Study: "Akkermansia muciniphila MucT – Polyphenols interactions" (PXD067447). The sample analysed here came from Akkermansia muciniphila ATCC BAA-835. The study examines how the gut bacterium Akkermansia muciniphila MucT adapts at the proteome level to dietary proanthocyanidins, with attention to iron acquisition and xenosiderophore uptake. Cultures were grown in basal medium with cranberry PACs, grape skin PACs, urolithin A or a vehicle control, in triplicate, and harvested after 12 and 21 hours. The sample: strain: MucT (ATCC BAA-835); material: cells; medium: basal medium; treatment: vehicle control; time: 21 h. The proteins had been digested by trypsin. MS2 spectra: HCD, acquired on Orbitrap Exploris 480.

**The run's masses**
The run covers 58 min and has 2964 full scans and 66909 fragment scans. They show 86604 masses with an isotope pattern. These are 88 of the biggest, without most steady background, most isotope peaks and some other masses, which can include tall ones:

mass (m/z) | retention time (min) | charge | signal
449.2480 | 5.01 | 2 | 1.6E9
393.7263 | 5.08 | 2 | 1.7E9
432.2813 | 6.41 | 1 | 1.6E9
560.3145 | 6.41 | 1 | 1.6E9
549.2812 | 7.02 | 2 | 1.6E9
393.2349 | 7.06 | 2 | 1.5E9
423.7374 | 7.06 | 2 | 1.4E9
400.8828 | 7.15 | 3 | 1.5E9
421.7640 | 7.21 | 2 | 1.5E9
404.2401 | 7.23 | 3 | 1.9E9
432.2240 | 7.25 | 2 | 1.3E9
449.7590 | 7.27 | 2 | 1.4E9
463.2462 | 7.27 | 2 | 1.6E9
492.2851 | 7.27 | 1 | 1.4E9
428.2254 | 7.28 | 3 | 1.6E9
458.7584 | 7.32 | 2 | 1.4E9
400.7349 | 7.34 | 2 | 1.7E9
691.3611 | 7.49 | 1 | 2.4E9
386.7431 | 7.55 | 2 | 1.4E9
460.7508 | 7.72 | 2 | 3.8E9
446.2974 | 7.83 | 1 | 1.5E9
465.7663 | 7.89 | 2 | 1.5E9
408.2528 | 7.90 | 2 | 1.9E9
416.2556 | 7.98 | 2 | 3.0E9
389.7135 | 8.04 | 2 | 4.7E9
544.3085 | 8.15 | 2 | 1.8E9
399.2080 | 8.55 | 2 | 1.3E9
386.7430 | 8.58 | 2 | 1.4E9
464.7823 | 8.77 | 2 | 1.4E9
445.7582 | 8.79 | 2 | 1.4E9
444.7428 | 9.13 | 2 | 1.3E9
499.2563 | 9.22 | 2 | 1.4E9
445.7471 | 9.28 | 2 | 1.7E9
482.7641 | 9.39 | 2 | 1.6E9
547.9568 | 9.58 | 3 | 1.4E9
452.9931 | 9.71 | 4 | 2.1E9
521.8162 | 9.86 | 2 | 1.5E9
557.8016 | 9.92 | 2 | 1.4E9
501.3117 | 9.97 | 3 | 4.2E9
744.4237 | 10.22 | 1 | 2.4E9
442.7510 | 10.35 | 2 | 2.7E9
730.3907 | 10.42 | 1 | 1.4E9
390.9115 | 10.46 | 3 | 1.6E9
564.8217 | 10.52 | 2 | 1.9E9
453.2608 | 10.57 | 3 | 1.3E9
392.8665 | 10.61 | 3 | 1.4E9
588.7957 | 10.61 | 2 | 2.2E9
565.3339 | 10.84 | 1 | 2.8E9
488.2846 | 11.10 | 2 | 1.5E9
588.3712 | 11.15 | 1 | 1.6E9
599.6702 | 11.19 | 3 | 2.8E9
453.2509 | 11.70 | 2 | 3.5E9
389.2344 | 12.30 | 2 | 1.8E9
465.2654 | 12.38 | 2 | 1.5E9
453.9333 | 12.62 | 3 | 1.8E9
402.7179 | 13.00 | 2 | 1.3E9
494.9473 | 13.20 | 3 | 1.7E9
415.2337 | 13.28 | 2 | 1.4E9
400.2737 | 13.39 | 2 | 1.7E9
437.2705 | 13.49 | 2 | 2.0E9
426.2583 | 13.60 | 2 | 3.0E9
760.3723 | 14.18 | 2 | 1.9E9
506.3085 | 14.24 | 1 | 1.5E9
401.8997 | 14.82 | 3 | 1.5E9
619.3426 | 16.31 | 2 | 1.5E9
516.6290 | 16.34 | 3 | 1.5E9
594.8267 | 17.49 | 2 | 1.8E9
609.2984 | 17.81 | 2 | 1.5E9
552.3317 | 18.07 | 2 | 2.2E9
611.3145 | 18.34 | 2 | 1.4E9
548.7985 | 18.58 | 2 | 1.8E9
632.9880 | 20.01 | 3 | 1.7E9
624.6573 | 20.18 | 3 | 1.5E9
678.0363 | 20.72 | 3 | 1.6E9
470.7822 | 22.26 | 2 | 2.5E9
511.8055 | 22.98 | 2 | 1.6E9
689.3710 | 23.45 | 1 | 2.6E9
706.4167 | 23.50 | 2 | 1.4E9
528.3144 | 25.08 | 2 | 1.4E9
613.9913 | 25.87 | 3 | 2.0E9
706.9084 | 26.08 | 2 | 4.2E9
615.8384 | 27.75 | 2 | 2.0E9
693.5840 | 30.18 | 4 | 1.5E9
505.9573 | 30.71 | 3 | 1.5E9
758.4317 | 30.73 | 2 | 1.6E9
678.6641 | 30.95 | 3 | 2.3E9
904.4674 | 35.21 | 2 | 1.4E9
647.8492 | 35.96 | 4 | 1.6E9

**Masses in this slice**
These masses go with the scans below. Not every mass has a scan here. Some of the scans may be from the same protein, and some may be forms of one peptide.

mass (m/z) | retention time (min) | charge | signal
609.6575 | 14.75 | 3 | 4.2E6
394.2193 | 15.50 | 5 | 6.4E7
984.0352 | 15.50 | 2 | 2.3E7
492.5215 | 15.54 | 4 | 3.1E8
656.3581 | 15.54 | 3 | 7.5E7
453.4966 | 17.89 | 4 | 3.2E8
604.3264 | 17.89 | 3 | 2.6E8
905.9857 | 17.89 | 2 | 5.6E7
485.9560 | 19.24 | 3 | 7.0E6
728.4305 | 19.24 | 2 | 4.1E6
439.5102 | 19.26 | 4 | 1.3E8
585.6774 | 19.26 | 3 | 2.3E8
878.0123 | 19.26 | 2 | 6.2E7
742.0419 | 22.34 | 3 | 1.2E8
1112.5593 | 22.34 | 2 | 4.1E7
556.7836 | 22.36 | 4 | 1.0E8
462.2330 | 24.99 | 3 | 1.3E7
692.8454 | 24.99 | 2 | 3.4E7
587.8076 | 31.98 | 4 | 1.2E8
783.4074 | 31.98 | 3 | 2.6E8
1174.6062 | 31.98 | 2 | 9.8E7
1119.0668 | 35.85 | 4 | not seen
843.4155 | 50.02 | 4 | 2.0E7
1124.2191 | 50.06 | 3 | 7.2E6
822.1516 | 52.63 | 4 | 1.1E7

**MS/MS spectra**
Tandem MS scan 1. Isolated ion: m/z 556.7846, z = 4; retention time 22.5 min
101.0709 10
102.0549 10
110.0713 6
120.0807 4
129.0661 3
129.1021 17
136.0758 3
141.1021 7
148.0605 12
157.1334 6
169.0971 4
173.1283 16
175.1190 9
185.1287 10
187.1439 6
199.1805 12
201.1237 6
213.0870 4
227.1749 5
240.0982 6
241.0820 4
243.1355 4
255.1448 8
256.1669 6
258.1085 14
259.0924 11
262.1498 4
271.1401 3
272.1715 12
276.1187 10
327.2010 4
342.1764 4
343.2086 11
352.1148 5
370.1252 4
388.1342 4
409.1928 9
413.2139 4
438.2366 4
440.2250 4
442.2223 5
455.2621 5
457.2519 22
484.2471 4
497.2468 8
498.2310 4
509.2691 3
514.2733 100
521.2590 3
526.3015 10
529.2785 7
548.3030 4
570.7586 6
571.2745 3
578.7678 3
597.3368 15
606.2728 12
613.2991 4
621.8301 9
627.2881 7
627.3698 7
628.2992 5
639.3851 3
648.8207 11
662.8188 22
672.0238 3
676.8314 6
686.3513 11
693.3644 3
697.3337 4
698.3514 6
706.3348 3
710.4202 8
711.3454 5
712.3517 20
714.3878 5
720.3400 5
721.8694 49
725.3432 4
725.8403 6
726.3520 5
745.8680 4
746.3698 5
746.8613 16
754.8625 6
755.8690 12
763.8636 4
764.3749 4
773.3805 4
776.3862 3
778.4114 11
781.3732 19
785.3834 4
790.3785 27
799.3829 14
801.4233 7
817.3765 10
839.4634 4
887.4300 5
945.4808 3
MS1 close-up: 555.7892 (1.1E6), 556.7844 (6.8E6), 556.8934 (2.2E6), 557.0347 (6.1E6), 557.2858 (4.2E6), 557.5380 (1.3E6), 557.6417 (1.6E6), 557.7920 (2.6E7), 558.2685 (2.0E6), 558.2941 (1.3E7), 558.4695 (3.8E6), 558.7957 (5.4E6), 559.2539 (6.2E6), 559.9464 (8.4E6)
Interpretation: APDTFEQHRELVSSIGNAPR
Chance of being right: 99%
Other contenders: none found
Source protein: Beta-hexosaminidase Amuc_2136 (Amuc_2136, B2UPR7)
Interpreted peaks: [(101.0709, "imm Q"), (102.0549, "imm E"), (110.0713, "imm H"), (120.0807, "imm F"), (141.1021, "a2"), (169.0971, "b2"), (175.1190, "y1"), (255.1448, "y2-NH3"), (272.1715, "y2"), (343.2086, "y3"), (440.2250, "y4-NH3"), (457.2519, "y4"), (497.2468, "y5-NH3"), (514.2733, "y5"), (606.2728, "b10(2+)"), (662.8188, "b11(2+)"), (712.3517, "b12(2+)"), (714.3878, "y7"), (746.8613, "b13-H2O(2+)"), (755.8690, "b13(2+)"), (790.3785, "b14-H2O(2+)"), (799.3829, "b14(2+)"), (801.4233, "y8")]

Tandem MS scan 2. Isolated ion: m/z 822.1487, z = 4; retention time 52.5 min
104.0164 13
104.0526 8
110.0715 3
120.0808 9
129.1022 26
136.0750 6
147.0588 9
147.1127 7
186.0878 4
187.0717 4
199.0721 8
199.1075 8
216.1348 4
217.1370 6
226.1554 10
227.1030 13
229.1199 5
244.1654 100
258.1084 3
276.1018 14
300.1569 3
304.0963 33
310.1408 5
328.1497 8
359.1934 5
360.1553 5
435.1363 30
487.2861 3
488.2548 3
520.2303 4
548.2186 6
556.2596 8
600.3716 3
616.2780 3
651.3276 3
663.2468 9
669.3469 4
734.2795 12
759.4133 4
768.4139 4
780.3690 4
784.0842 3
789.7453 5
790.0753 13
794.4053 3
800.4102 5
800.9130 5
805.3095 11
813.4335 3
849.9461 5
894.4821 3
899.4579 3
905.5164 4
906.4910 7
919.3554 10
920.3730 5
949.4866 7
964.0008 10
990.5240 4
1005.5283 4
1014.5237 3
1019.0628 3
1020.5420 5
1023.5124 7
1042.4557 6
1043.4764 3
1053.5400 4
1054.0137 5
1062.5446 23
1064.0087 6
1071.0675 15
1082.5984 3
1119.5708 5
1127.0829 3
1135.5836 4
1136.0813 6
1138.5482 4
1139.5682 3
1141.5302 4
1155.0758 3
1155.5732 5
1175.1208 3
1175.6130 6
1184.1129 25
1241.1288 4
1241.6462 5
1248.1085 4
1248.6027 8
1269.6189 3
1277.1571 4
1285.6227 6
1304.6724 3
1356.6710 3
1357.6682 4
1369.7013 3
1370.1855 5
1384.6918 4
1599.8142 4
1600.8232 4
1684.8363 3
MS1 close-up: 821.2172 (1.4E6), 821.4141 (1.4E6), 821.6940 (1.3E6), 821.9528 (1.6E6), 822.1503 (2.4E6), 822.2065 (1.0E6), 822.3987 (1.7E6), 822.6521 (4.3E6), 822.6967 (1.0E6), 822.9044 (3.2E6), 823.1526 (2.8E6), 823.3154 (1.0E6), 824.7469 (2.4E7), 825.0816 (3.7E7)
Interpretation: C[Propionamide]EMLDAANPETIDLVSKVFDEYMLKDPK
Chance of being right: 75%
Other contenders: none found
Source protein: Beta-hexosaminidase Amuc_2136 (Amuc_2136, B2UPR7), if the peptide is right
Interpreted peaks: [(104.0526, "imm M"), (120.0808, "imm F"), (129.1022, "y1-H2O"), (136.0750, "imm Y"), (147.0588, "a1"), (147.1127, "y1"), (186.0878, "int(AN)"), (187.0717, "int(DA)"), (199.1075, "int(PE-CO)"), (216.1348, "int(SK)"), (226.1554, "y2-H2O"), (227.1030, "int(PE)"), (229.1199, "int(LD)"), (244.1654, "y2"), (258.1084, "int(DAA)"), (276.1018, "a2"), (300.1569, "int(LDA)"), (304.0963, "b2"), (310.1408, "int(PET-H2O)"), (328.1497, "int(PET)"), (359.1934, "y3"), (435.1363, "b3"), (487.2861, "y4"), (488.2548, "int(MLKD)"), (520.2303, "a4"), (548.2186, "b4"), (556.2596, "int(PETID)"), (600.3716, "y5"), (663.2468, "b5"), (669.3469, "int(PETIDL)"), (734.2795, "b6"), (789.7453, "y20(3+)"), (790.0753, "y20(3+) 13C"), (800.4102, "y13(2+)"), (800.9130, "y13(2+) 13C"), (805.3095, "b7"), (849.9461, "y14(2+)"), (894.4821, "y7"), (906.4910, "y15(2+)"), (919.3554, "b8"), (964.0008, "y16(2+)"), (1020.5420, "y17(2+)"), (1023.5124, "y8"), (1062.5446, "y18-NH3(2+)"), (1071.0675, "y18(2+)"), (1127.0829, "y19-NH3(2+)"), (1135.5836, "y19(2+)"), (1136.0813, "y19(2+) 13C"), (1138.5482, "y9"), (1175.1208, "y20-H2O(2+)"), (1175.6130, "y20-NH3(2+)"), (1184.1129, "y20(2+)"), (1241.1288, "y21(2+)"), (1285.6227, "y10"), (1369.7013, "y24(2+)"), (1384.6918, "y11"), (1599.8142, "y13"), (1600.8232, "y13 13C")]

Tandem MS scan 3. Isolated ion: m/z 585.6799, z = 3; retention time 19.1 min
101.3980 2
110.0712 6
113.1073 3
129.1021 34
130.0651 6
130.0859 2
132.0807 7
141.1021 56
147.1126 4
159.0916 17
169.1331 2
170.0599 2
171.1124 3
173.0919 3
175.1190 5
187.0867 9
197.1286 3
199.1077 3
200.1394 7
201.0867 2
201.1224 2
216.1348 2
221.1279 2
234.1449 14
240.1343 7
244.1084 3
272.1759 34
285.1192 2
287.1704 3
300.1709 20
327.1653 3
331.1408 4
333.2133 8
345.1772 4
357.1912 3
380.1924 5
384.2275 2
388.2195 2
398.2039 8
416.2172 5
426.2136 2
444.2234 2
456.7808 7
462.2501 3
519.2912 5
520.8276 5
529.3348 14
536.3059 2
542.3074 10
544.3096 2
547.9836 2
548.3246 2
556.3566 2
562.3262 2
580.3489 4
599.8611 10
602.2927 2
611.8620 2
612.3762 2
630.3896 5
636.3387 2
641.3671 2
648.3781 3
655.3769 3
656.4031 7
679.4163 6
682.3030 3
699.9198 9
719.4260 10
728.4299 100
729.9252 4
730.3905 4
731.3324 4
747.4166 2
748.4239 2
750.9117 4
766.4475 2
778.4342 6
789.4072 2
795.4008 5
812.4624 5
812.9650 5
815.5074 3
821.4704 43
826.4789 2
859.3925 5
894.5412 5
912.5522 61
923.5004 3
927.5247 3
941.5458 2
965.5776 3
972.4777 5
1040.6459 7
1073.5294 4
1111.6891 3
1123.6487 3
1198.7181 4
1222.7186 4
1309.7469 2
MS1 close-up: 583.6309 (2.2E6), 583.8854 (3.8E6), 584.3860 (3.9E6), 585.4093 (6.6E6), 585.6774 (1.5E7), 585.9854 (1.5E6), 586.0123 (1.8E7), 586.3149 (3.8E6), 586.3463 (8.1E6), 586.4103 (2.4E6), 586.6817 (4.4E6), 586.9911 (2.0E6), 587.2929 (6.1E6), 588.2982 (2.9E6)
Interpretation: IWGSLSAKPGKTPVVSK
Chance of being right: 99%
Other contenders: none found
Source protein: Beta-hexosaminidase Amuc_2136 (Amuc_2136, B2UPR7)
Interpreted peaks: [(129.1021, "y1-H2O"), (130.0859, "y1-NH3"), (147.1126, "y1"), (159.0916, "imm W"), (169.1331, "int(PV-CO)"), (171.1124, "int(TP-CO)"), (197.1286, "int(PV)"), (199.1077, "int(TP)"), (200.1394, "int(AK)"), (201.1224, "int(SL)"), (216.1348, "y2-H2O"), (234.1449, "y2"), (244.1084, "int(WG)"), (272.1759, "a2"), (287.1704, "int(SAK)"), (300.1709, "b2"), (331.1408, "int(WGS)"), (333.2133, "y3"), (345.1772, "int(GSLS)"), (357.1912, "b3"), (384.2275, "int(SAKP)"), (426.2136, "b4-H2O"), (444.2234, "b4"), (456.7808, "y9(2+)"), (462.2501, "b9-NH3(2+)"), (520.8276, "y10(2+)"), (529.3348, "y5"), (547.9836, "y16(3+)"), (580.3489, "int(PGKTPV)"), (599.8611, "y12(2+)"), (612.3762, "y6-H2O"), (656.4031, "y13(2+)"), (699.9198, "y14(2+)"), (719.4260, "y15-H2O(2+)"), (728.4299, "y15(2+)"), (812.4624, "y16-H2O(2+)"), (812.9650, "y16-NH3(2+)"), (821.4704, "y16(2+)"), (894.5412, "y9-H2O"), (912.5522, "y9"), (923.5004, "b9-NH3"), (1040.6459, "y10"), (1111.6891, "y11"), (1198.7181, "y12")]

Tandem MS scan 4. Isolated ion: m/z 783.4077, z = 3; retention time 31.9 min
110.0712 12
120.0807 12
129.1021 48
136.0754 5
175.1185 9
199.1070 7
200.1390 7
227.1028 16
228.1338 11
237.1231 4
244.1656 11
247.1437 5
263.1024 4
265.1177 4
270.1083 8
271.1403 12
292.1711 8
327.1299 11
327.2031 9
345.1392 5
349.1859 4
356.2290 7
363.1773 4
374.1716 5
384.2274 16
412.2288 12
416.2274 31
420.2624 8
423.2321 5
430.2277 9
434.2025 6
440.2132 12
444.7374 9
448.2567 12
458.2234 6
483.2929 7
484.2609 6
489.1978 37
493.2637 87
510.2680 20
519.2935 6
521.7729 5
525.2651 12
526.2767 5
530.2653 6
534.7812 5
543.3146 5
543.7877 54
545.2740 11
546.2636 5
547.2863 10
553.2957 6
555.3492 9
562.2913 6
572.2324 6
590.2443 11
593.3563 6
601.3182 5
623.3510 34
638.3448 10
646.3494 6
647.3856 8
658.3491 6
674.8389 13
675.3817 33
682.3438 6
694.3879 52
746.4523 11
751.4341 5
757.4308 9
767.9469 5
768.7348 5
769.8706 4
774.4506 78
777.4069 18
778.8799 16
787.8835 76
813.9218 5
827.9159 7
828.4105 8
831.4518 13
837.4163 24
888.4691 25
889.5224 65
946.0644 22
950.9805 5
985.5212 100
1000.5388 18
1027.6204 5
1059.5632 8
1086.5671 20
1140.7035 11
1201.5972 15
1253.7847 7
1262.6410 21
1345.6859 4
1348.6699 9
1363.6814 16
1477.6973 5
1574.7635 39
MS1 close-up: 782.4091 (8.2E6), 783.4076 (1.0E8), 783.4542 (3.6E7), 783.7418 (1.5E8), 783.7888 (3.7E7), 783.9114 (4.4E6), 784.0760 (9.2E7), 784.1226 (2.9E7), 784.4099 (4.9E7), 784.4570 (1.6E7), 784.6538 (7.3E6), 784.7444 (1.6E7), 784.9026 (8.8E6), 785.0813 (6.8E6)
Interpretation: KYGVNIVPEFDTPGHALSFTR
Chance of being right: 99%
Other contenders: none found
Source protein: Beta-hexosaminidase Amuc_2136 (Amuc_2136, B2UPR7)
Interpreted peaks: [(110.0712, "imm H"), (120.0807, "imm F"), (136.0754, "imm Y"), (175.1185, "y1"), (199.1070, "int(TP)"), (200.1390, "int(NI-CO)"), (227.1028, "int(PE)"), (228.1338, "int(NI)"), (263.1024, "int(FD)"), (271.1403, "int(GVN)"), (327.2031, "int(VNI)"), (349.1859, "b3"), (363.1773, "int(PGHA)"), (374.1716, "int(PEF)"), (416.2274, "y7(2+)"), (420.2624, "a4"), (423.2321, "y3"), (434.2025, "int(YGVN)"), (444.7374, "y8(2+)"), (448.2567, "b4"), (484.2609, "y9-H2O(2+)"), (489.1978, "int(PEFD)"), (493.2637, "y9(2+)"), (510.2680, "y4"), (534.7812, "y10-H2O(2+)"), (543.7877, "y10(2+)"), (545.2740, "b5-NH3"), (562.2913, "b5"), (590.2443, "int(PEFDT)"), (623.3510, "y5"), (647.3856, "a6"), (658.3491, "b6-NH3"), (674.8389, "y12(2+)"), (675.3817, "b6"), (682.3438, "b12(2+)"), (694.3879, "y6"), (746.4523, "a7"), (757.4308, "b7-NH3"), (774.4506, "b7"), (777.4069, "prec-H2O(3+)"), (778.8799, "y14-H2O(2+)"), (787.8835, "y14(2+)"), (827.9159, "b15(2+)"), (828.4105, "y15-H2O(2+)"), (831.4518, "y7"), (837.4163, "y15(2+)"), (888.4691, "y8"), (950.9805, "y17(2+)"), (985.5212, "y9"), (1000.5388, "b9"), (1086.5671, "y10"), (1201.5972, "y11"), (1262.6410, "b11"), (1345.6859, "b12-H2O"), (1348.6699, "y12"), (1363.6814, "b12"), (1477.6973, "y13"), (1574.7635, "y14")]
Looks chimeric with: EGTGILPGDAALIIDTKKPTLPK, charge 3, m/z 783.45; its peaks: y2 244.1656, b4 345.1392, b5 458.2234, y5 555.3492, y9 1027.6204, y10 1140.7035, y11 1253.7847

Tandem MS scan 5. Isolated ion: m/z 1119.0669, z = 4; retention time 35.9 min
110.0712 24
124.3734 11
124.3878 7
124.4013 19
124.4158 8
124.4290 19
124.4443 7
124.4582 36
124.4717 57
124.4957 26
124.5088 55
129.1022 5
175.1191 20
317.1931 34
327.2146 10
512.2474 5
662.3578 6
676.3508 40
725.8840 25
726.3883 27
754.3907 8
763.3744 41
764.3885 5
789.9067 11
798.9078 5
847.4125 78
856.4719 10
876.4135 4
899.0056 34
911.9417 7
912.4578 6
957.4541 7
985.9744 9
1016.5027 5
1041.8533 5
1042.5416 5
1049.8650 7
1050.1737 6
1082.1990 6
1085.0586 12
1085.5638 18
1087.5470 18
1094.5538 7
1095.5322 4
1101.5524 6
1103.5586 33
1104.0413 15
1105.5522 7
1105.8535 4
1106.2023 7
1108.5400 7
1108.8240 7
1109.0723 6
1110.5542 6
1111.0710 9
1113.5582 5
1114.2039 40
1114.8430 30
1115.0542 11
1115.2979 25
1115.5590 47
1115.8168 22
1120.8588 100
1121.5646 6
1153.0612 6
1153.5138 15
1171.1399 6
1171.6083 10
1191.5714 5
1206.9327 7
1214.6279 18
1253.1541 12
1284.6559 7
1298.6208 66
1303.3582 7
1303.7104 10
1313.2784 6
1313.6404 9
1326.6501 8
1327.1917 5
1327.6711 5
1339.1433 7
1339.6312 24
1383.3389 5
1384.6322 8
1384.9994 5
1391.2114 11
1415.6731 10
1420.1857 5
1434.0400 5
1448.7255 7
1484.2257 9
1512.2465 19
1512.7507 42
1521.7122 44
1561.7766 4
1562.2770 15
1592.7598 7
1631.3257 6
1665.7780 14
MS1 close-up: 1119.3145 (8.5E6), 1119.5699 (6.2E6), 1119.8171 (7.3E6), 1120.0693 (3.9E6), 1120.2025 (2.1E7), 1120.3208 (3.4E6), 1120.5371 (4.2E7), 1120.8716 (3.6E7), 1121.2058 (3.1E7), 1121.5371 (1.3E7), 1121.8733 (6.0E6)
Interpretation: LGRPVFADCGVVHVGADEFYGDKEDYRHFANAVLTHALKR
Chance of being right: 90%
Other contenders: none found
Source protein: Beta-hexosaminidase Amuc_2136 (Amuc_2136, B2UPR7)
Interpreted peaks: [(110.0712, "imm H"), (175.1191, "y1"), (327.2146, "b3"), (676.3508, "b13(2+)"), (725.8840, "b14(2+)"), (726.3883, "b14(2+) 13C"), (754.3907, "b15(2+)"), (789.9067, "b16(2+)"), (847.4125, "b17(2+)"), (856.4719, "b8"), (899.0056, "y15(2+)"), (911.9417, "b18(2+)"), (1016.5027, "b10"), (1095.5322, "b21(2+)"), (1115.5590, "b11"), (1153.0612, "b22(2+)"), (1214.6279, "b12"), (1339.1433, "b25(2+)"), (1512.2465, "y26(2+)"), (1512.7507, "y26(2+) 13C"), (1561.7766, "y27(2+)"), (1562.2770, "y27(2+) 13C")]

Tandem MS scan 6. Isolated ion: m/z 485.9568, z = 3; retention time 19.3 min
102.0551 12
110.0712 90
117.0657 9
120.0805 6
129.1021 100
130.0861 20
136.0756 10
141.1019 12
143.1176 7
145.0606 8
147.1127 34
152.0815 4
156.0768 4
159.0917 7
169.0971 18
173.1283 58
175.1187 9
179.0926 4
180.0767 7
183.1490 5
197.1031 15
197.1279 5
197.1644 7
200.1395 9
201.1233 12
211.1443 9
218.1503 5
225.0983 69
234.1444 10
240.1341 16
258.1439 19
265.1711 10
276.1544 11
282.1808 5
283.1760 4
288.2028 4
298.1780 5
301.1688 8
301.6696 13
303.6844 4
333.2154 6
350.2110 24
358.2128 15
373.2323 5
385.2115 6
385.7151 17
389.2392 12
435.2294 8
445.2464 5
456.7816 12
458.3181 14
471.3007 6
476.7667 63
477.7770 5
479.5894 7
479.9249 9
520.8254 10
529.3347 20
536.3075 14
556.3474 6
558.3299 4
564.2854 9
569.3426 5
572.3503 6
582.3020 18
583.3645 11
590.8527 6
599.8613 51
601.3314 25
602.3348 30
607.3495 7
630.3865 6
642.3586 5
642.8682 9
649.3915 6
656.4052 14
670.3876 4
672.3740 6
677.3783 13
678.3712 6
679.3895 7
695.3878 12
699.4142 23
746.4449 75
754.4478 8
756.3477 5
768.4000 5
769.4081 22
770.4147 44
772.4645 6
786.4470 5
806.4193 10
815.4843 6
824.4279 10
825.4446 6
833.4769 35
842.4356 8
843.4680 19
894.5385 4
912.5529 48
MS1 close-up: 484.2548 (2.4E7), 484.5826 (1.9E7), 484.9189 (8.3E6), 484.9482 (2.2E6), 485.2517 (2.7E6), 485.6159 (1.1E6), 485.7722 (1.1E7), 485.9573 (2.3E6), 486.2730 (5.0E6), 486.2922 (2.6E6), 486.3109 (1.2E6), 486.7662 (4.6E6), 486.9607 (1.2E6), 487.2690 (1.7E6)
Relative to scan 3, this peptide measures about 299.17 Da lighter. The two peak together, so the shorter may have broken off the longer in the ion source. The peaks in common include scan 3's y2, y3, y5, y9, y9(2+), y10(2+), y12(2+) and y13(2+).
Interpretation: GSLSAKPGKTPVVSK
Chance of being right: 99%
Other contenders: none found
Source protein: Beta-hexosaminidase Amuc_2136 (Amuc_2136, B2UPR7)
Interpreted peaks: [(117.0657, "a2"), (129.1021, "y1-H2O"), (130.0861, "y1-NH3"), (145.0606, "b2"), (147.1127, "y1"), (234.1444, "y2"), (240.1341, "b3-H2O"), (258.1439, "b3"), (265.1711, "y5(2+)"), (283.1760, "int(KPG)"), (298.1780, "int(TPV)"), (333.2154, "y3"), (456.7816, "y9(2+)"), (520.8254, "y10(2+)"), (529.3347, "y5"), (556.3474, "y11(2+)"), (590.8527, "y12-H2O(2+)"), (599.8613, "y12(2+)"), (630.3865, "y6"), (656.4052, "y13(2+)"), (894.5385, "y9-H2O"), (912.5529, "y9")]

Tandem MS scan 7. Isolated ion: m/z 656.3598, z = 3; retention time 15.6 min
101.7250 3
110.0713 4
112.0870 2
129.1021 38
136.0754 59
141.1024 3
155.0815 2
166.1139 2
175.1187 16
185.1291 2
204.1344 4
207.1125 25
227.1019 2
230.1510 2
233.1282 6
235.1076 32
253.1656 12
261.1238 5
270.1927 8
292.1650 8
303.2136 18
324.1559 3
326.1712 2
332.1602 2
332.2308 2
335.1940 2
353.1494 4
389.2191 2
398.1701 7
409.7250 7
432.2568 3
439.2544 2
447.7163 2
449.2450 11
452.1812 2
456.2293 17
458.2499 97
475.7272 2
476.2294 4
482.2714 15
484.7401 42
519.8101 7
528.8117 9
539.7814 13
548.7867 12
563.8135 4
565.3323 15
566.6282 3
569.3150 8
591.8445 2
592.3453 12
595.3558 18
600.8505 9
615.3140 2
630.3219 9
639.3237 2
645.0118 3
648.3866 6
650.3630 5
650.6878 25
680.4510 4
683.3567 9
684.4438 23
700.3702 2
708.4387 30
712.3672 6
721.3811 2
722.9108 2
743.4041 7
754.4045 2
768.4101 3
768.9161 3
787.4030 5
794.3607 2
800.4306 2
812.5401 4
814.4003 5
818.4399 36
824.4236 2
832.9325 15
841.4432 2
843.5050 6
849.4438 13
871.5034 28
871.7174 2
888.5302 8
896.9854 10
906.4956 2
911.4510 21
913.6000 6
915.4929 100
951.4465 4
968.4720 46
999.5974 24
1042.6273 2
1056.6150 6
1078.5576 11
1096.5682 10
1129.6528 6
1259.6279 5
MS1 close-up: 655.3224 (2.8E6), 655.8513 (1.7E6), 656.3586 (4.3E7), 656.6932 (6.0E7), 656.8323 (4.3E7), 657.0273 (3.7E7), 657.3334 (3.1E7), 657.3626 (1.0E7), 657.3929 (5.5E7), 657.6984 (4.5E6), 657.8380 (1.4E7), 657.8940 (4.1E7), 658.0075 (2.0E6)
Interpretation: LRPDLIYKGPMNHEKR
Chance of being right: 99%
Other contenders: none found
Source protein: Beta-hexosaminidase Amuc_2136 (Amuc_2136, B2UPR7)
Interpreted peaks: [(110.0713, "imm H"), (112.0870, "imm R-NH3"), (136.0754, "imm Y"), (155.0815, "int(GP)"), (175.1187, "y1"), (233.1282, "b4-NH3(2+)"), (253.1656, "b2-NH3"), (270.1927, "b2"), (292.1650, "int(YK)"), (303.2136, "y2"), (326.1712, "int(PDL)"), (432.2568, "y3"), (439.2544, "int(PDLI)"), (447.7163, "y7-NH3(2+)"), (456.2293, "y7(2+)"), (476.2294, "y8-NH3(2+)"), (482.2714, "b4"), (484.7401, "y8(2+)"), (519.8101, "b9-H2O(2+)"), (528.8117, "b9(2+)"), (539.7814, "y9-H2O(2+)"), (548.7867, "y9(2+)"), (566.6282, "y14(3+)"), (569.3150, "y4"), (595.3558, "b5"), (630.3219, "y10(2+)"), (650.6878, "prec-NH3(3+)"), (683.3567, "y5"), (708.4387, "b6"), (743.4041, "y12(2+)"), (768.4101, "b13(2+)"), (768.9161, "b13(2+) 13C"), (814.4003, "y6"), (824.4236, "b14-NH3(2+)"), (832.9325, "b14(2+)"), (843.5050, "a7"), (849.4438, "y14(2+)"), (871.5034, "b7"), (896.9854, "b15(2+)"), (911.4510, "y7"), (951.4465, "y8-NH3"), (968.4720, "y8"), (999.5974, "b8"), (1056.6150, "b9"), (1078.5576, "y9-H2O"), (1096.5682, "y9"), (1259.6279, "y10")]
Looks chimeric with: AYYPPEPYKGK, charge 2, m/z 656.83; its peaks: y2 204.1344, b2 235.1076, y3 332.2308, b3 398.1701, y5 592.3453, y7 818.4399, y8 915.4929

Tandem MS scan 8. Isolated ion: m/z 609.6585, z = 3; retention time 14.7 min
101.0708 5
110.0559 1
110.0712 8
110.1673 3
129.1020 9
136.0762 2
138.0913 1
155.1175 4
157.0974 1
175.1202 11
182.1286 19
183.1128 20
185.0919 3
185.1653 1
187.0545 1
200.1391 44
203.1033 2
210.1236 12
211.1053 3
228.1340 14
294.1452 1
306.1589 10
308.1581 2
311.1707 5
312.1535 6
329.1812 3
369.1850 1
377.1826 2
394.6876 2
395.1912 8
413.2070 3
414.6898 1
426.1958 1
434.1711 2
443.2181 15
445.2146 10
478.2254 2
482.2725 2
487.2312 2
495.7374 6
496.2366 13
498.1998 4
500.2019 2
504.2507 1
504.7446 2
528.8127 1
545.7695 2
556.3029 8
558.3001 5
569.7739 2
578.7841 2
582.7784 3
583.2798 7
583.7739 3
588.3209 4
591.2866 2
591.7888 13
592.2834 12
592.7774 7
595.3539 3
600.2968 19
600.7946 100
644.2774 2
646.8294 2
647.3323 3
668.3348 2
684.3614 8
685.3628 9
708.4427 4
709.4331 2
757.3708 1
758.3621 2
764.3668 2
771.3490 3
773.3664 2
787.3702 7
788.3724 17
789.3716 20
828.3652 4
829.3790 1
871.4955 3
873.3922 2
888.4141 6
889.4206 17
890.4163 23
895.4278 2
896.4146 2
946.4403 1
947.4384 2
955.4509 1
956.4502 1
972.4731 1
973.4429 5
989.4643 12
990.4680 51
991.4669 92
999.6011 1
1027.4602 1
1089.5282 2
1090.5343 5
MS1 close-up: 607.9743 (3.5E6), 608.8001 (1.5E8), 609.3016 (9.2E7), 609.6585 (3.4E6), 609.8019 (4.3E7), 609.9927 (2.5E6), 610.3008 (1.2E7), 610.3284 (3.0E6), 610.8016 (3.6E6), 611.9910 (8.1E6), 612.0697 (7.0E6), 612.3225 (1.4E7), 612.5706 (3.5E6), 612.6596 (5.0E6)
Against scan 7, the neutral mass is about 140.10 Da lighter. Shared peaks include scan 7's b4, b5, b6, b7, b8 and b9(2+). Moved by the same mass, divided by the ion's charge: that scan's y7 to 771.3490 (y6 here), y8 to 828.3652 (y7 here), y8(2+) to 414.6898 (y7(2+) here), y9 to 956.4502 (y8 here).
Interpretation: LRPDLIYKGPM[Oxidation]NHEK
Chance of being right: 90%
Other contenders: none found
Source protein: Beta-hexosaminidase Amuc_2136 (Amuc_2136, B2UPR7)
Interpreted peaks: [(110.0712, "imm H"), (129.1020, "y1-H2O"), (136.0762, "imm Y"), (175.1202, "b3-H2O(2+)"), (413.2070, "y3"), (414.6898, "y7(2+)"), (482.2725, "b4"), (528.8127, "b9(2+)"), (588.3209, "prec-CH4SO(3+)"), (595.3539, "b5"), (708.4427, "b6"), (764.3668, "y7-CH4SO"), (771.3490, "y6"), (828.3652, "y7"), (871.4955, "b7"), (956.4502, "y8"), (999.6011, "b8")]
Looks chimeric with: QVTTCQLHMR, charge 2, m/z 608.80; its peaks: b2 228.1340, y2 306.1589, b3 329.1812, y3 443.2181, y4 556.3029, y5 684.3614, y6 787.3702, y7 888.4141, y8 989.4643

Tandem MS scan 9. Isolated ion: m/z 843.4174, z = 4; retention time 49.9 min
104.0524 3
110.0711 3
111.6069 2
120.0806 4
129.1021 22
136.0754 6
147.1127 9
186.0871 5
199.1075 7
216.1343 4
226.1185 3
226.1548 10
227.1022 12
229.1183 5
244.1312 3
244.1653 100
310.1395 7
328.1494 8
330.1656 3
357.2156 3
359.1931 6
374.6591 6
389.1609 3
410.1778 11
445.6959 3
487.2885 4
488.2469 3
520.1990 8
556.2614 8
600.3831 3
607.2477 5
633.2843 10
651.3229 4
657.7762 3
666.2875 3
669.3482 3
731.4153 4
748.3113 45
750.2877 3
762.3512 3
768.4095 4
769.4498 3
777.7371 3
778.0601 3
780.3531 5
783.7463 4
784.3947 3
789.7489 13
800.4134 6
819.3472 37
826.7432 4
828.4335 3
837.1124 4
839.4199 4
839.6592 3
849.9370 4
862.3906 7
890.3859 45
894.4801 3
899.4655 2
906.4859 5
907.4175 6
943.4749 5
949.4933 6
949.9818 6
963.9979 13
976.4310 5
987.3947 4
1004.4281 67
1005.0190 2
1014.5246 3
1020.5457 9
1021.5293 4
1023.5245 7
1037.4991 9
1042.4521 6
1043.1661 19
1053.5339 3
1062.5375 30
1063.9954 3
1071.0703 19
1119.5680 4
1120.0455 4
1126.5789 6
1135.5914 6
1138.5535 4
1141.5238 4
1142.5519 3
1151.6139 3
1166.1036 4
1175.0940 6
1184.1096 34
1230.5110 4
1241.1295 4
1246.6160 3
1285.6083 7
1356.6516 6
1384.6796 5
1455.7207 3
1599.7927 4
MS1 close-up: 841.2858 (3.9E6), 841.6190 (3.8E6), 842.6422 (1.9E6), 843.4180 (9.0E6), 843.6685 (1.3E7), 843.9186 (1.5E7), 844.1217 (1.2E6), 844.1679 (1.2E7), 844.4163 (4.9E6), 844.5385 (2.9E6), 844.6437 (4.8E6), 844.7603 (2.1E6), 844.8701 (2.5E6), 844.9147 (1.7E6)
Interpretation: RCEMLDAANPETIDLVSKVFDEYMLKDPK
Chance of being right: 99%
Other contenders: none found
Source protein: Beta-hexosaminidase Amuc_2136 (Amuc_2136, B2UPR7)
Interpreted peaks: [(104.0524, "imm M"), (120.0806, "imm F"), (129.1021, "y1-H2O"), (136.0754, "imm Y"), (147.1127, "y1"), (186.0871, "int(AN)"), (199.1075, "int(PE-CO)"), (216.1343, "int(SK)"), (226.1548, "y2-H2O"), (227.1022, "int(PE)"), (229.1183, "int(LD)"), (244.1312, "int(KD)"), (244.1653, "y2"), (310.1395, "int(PET-H2O)"), (328.1494, "int(PET)"), (330.1656, "int(TID)"), (357.2156, "int(LKD)"), (359.1931, "y3"), (374.6591, "b6(2+)"), (389.1609, "b3"), (410.1778, "b7(2+)"), (445.6959, "b8(2+)"), (487.2885, "y4"), (520.1990, "b4"), (556.2614, "int(PETID)"), (607.2477, "b11-NH3(2+)"), (633.2843, "b5"), (657.7762, "b12-NH3(2+)"), (666.2875, "b12(2+)"), (669.3482, "int(PETIDL)"), (731.4153, "y6"), (748.3113, "b6"), (780.3531, "b14(2+)"), (789.7489, "y20(3+)"), (800.4134, "y13(2+)"), (819.3472, "b7"), (849.9370, "y14(2+)"), (862.3906, "a8"), (890.3859, "b8"), (894.4801, "y7"), (906.4859, "y15(2+)"), (963.9979, "y16(2+)"), (976.4310, "a9"), (987.3947, "b9-NH3"), (1004.4281, "b9"), (1020.5457, "y17(2+)"), (1023.5245, "y8"), (1043.1661, "b27(3+)"), (1062.5375, "y18-NH3(2+)"), (1071.0703, "y18(2+)"), (1126.5789, "y19-H2O(2+)"), (1135.5914, "y19(2+)"), (1138.5535, "y9"), (1175.0940, "y20-H2O(2+)"), (1184.1096, "y20(2+)"), (1230.5110, "b11"), (1241.1295, "y21(2+)"), (1285.6083, "y10"), (1384.6796, "y11"), (1599.7927, "y13")]

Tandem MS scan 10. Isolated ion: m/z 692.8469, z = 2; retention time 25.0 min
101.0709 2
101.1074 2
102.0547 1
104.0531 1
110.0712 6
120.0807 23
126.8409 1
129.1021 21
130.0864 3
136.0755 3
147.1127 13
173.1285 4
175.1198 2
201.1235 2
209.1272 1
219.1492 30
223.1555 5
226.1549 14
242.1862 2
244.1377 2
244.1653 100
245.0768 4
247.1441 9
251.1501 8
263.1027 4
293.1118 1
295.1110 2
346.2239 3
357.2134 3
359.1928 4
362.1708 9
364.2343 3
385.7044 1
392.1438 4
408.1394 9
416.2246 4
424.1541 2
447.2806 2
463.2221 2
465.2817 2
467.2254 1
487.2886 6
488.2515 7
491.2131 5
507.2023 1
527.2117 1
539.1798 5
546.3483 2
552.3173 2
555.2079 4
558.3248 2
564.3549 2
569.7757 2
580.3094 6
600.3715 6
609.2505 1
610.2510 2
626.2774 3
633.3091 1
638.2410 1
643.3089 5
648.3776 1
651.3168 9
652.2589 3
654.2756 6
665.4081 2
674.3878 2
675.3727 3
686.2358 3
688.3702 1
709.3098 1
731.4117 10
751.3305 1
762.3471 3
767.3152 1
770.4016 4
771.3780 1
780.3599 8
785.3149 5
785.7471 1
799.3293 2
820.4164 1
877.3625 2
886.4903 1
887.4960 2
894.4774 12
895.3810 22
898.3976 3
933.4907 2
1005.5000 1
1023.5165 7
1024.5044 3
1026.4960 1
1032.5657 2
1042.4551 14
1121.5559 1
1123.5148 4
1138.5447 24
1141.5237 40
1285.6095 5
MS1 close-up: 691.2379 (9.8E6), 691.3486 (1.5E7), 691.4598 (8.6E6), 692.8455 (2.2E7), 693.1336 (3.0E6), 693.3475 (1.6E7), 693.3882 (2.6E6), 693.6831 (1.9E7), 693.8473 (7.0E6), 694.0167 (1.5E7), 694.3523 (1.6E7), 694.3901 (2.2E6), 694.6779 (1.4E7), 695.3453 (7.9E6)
Relative to scan 9, the neutral mass is about 1985.96 Da lighter. Recurring here: scan 9's y2, y3, y4, y6, y7, y8, y9 and y10.
Interpretation: VFDEYMLKDPK
Chance of being right: 99%
Other contenders: none found
Source protein: Beta-hexosaminidase Amuc_2136 (Amuc_2136, B2UPR7)
Interpreted peaks: [(101.1074, "imm K"), (102.0547, "imm E"), (104.0531, "imm M"), (120.0807, "imm F"), (129.1021, "y1-H2O"), (130.0864, "y1-NH3"), (136.0755, "imm Y"), (147.1127, "y1"), (219.1492, "a2"), (226.1549, "y2-H2O"), (242.1862, "int(LK)"), (244.1653, "y2"), (245.0768, "int(DE)"), (247.1441, "b2"), (263.1027, "int(FD)"), (293.1118, "int(EY)"), (295.1110, "int(YM)"), (357.2134, "int(LKD)"), (359.1928, "y3"), (362.1708, "b3"), (392.1438, "int(FDE)"), (408.1394, "int(DEY)"), (424.1541, "int(EYM)"), (463.2221, "a4"), (487.2886, "y4"), (488.2515, "int(MLKD)"), (491.2131, "b4"), (539.1798, "int(DEYM)"), (555.2079, "int(FDEY)"), (569.7757, "y9(2+)"), (600.3715, "y5"), (626.2774, "a5"), (643.3089, "y10(2+)"), (654.2756, "b5"), (731.4117, "y6"), (785.3149, "b6"), (894.4774, "y7"), (898.3976, "b7"), (1005.5000, "y8-H2O"), (1023.5165, "y8"), (1026.4960, "b8"), (1123.5148, "b9-H2O"), (1138.5447, "y9"), (1141.5237, "b9"), (1285.6095, "y10")]

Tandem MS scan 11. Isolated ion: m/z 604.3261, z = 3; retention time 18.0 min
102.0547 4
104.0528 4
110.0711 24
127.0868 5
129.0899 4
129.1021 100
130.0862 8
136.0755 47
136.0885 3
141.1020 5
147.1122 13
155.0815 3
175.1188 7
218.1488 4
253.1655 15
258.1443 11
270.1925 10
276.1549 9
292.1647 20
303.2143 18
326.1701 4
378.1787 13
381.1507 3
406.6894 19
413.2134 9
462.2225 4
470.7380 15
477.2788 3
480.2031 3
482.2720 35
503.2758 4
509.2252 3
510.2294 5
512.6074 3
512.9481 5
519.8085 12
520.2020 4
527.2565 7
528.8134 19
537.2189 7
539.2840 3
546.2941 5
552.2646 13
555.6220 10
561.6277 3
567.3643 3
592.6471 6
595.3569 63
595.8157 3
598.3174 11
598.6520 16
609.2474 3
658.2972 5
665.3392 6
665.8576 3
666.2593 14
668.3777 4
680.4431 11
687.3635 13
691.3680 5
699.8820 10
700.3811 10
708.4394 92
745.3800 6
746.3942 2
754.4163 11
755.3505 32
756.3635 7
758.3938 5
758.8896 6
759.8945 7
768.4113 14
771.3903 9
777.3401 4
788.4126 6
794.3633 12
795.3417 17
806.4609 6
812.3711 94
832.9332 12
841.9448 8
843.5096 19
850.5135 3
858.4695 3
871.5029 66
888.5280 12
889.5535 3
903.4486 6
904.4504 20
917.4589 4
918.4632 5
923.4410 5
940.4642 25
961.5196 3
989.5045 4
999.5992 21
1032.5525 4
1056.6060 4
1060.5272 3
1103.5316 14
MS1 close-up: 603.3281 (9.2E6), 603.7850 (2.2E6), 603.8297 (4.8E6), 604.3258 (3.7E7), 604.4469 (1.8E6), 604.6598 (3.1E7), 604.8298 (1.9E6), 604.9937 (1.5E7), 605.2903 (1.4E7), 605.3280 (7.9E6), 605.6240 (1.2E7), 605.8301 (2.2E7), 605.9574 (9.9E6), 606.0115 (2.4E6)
Compared with scan 8, this peptide measures about 16.00 Da lighter. Shared peaks include scan 8's b4, b5, b6, b7, b8, b9(2+) and y3. Shifted by that mass, divided by the ion's charge: scan 8's y6 to 755.3505, y7 to 812.3711, y7(2+) to 406.6894, y8 to 940.4642.
Interpretation: LRPDLIYKGPMNHEK
Chance of being right: 99%
Other contenders: none found
Source protein: Beta-hexosaminidase Amuc_2136 (Amuc_2136, B2UPR7)
Interpreted peaks: [(102.0547, "imm E"), (104.0528, "imm M"), (110.0711, "imm H"), (127.0868, "b2-NH3(2+)"), (129.1021, "y1-H2O"), (130.0862, "y1-NH3"), (136.0755, "imm Y"), (147.1122, "y1"), (155.0815, "int(GP)"), (175.1188, "b3-H2O(2+)"), (253.1655, "b2-NH3"), (258.1443, "y2-H2O"), (270.1925, "b2"), (276.1549, "y2"), (292.1647, "int(YK)"), (326.1701, "int(PDL)"), (378.1787, "y6(2+)"), (381.1507, "int(NHE)"), (406.6894, "y7(2+)"), (413.2134, "y3"), (462.2225, "y8-NH3(2+)"), (470.7380, "y8(2+)"), (480.2031, "int(PMNH)"), (482.2720, "b4"), (510.2294, "y4-NH3"), (519.8085, "b9-H2O(2+)"), (527.2565, "y4"), (528.8134, "b9(2+)"), (552.2646, "y9(2+)"), (567.3643, "a5"), (595.3569, "b5"), (598.3174, "prec-H2O(3+)"), (598.6520, "prec-NH3(3+)"), (609.2474, "int(PMNHE)"), (658.2972, "y5"), (680.4431, "a6"), (691.3680, "b12-NH3(2+)"), (699.8820, "b12(2+)"), (700.3811, "b12(2+) 13C"), (708.4394, "b6"), (755.3505, "y6"), (759.8945, "b13-NH3(2+)"), (768.4113, "b13(2+)"), (771.3903, "y13(2+)"), (794.3633, "y7-H2O"), (795.3417, "y7-NH3"), (812.3711, "y7"), (832.9332, "b14(2+)"), (843.5096, "a7"), (871.5029, "b7"), (923.4410, "y8-NH3"), (940.4642, "y8"), (999.5992, "b8"), (1103.5316, "y9")]

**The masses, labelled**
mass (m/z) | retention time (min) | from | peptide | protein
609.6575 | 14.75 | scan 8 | LRPDLIYKGPM[Oxidation]NHEK | Amuc_2136
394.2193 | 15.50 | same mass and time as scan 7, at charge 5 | LRPDLIYKGPMNHEKR | Amuc_2136
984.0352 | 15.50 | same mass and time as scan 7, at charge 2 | LRPDLIYKGPMNHEKR | Amuc_2136
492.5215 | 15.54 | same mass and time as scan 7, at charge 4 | LRPDLIYKGPMNHEKR | Amuc_2136
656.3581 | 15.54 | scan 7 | LRPDLIYKGPMNHEKR | Amuc_2136
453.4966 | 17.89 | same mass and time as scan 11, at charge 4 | LRPDLIYKGPMNHEK | Amuc_2136
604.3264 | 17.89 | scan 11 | LRPDLIYKGPMNHEK | Amuc_2136
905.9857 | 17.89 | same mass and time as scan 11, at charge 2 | LRPDLIYKGPMNHEK | Amuc_2136
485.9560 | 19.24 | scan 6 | GSLSAKPGKTPVVSK | Amuc_2136
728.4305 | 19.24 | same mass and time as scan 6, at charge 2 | GSLSAKPGKTPVVSK | Amuc_2136
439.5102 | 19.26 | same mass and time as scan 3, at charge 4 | IWGSLSAKPGKTPVVSK | Amuc_2136
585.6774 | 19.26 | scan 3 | IWGSLSAKPGKTPVVSK | Amuc_2136
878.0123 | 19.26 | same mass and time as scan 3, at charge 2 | IWGSLSAKPGKTPVVSK | Amuc_2136
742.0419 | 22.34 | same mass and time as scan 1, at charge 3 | APDTFEQHRELVSSIGNAPR | Amuc_2136
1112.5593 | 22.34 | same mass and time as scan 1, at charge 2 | APDTFEQHRELVSSIGNAPR | Amuc_2136
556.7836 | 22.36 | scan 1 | APDTFEQHRELVSSIGNAPR | Amuc_2136
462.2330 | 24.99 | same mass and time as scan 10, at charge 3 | VFDEYMLKDPK | Amuc_2136
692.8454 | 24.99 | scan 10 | VFDEYMLKDPK | Amuc_2136
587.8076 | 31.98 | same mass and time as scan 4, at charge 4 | KYGVNIVPEFDTPGHALSFTR | Amuc_2136
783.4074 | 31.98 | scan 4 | KYGVNIVPEFDTPGHALSFTR | Amuc_2136
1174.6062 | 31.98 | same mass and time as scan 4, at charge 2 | KYGVNIVPEFDTPGHALSFTR | Amuc_2136
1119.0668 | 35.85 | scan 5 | LGRPVFADCGVVHVGADEFYGDKEDYRHFANAVLTHALKR | Amuc_2136
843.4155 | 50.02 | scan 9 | RCEMLDAANPETIDLVSKVFDEYMLKDPK | Amuc_2136
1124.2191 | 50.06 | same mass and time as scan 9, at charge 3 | RCEMLDAANPETIDLVSKVFDEYMLKDPK | Amuc_2136
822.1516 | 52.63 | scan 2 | C[Propionamide]EMLDAANPETIDLVSKVFDEYMLKDPK (uncertain) | Amuc_2136, if the peptide is right

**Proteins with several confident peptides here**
- Scans 1, 3, 4, 5, 6, 7, 8, 9, 10 and 11: 9 peptides of Beta-hexosaminidase Amuc_2136 (Amuc_2136, B2UPR7). These scans cover residues 330-435, 441-457 and 573-592 of its 756 residues. Scan 2 may belong here too.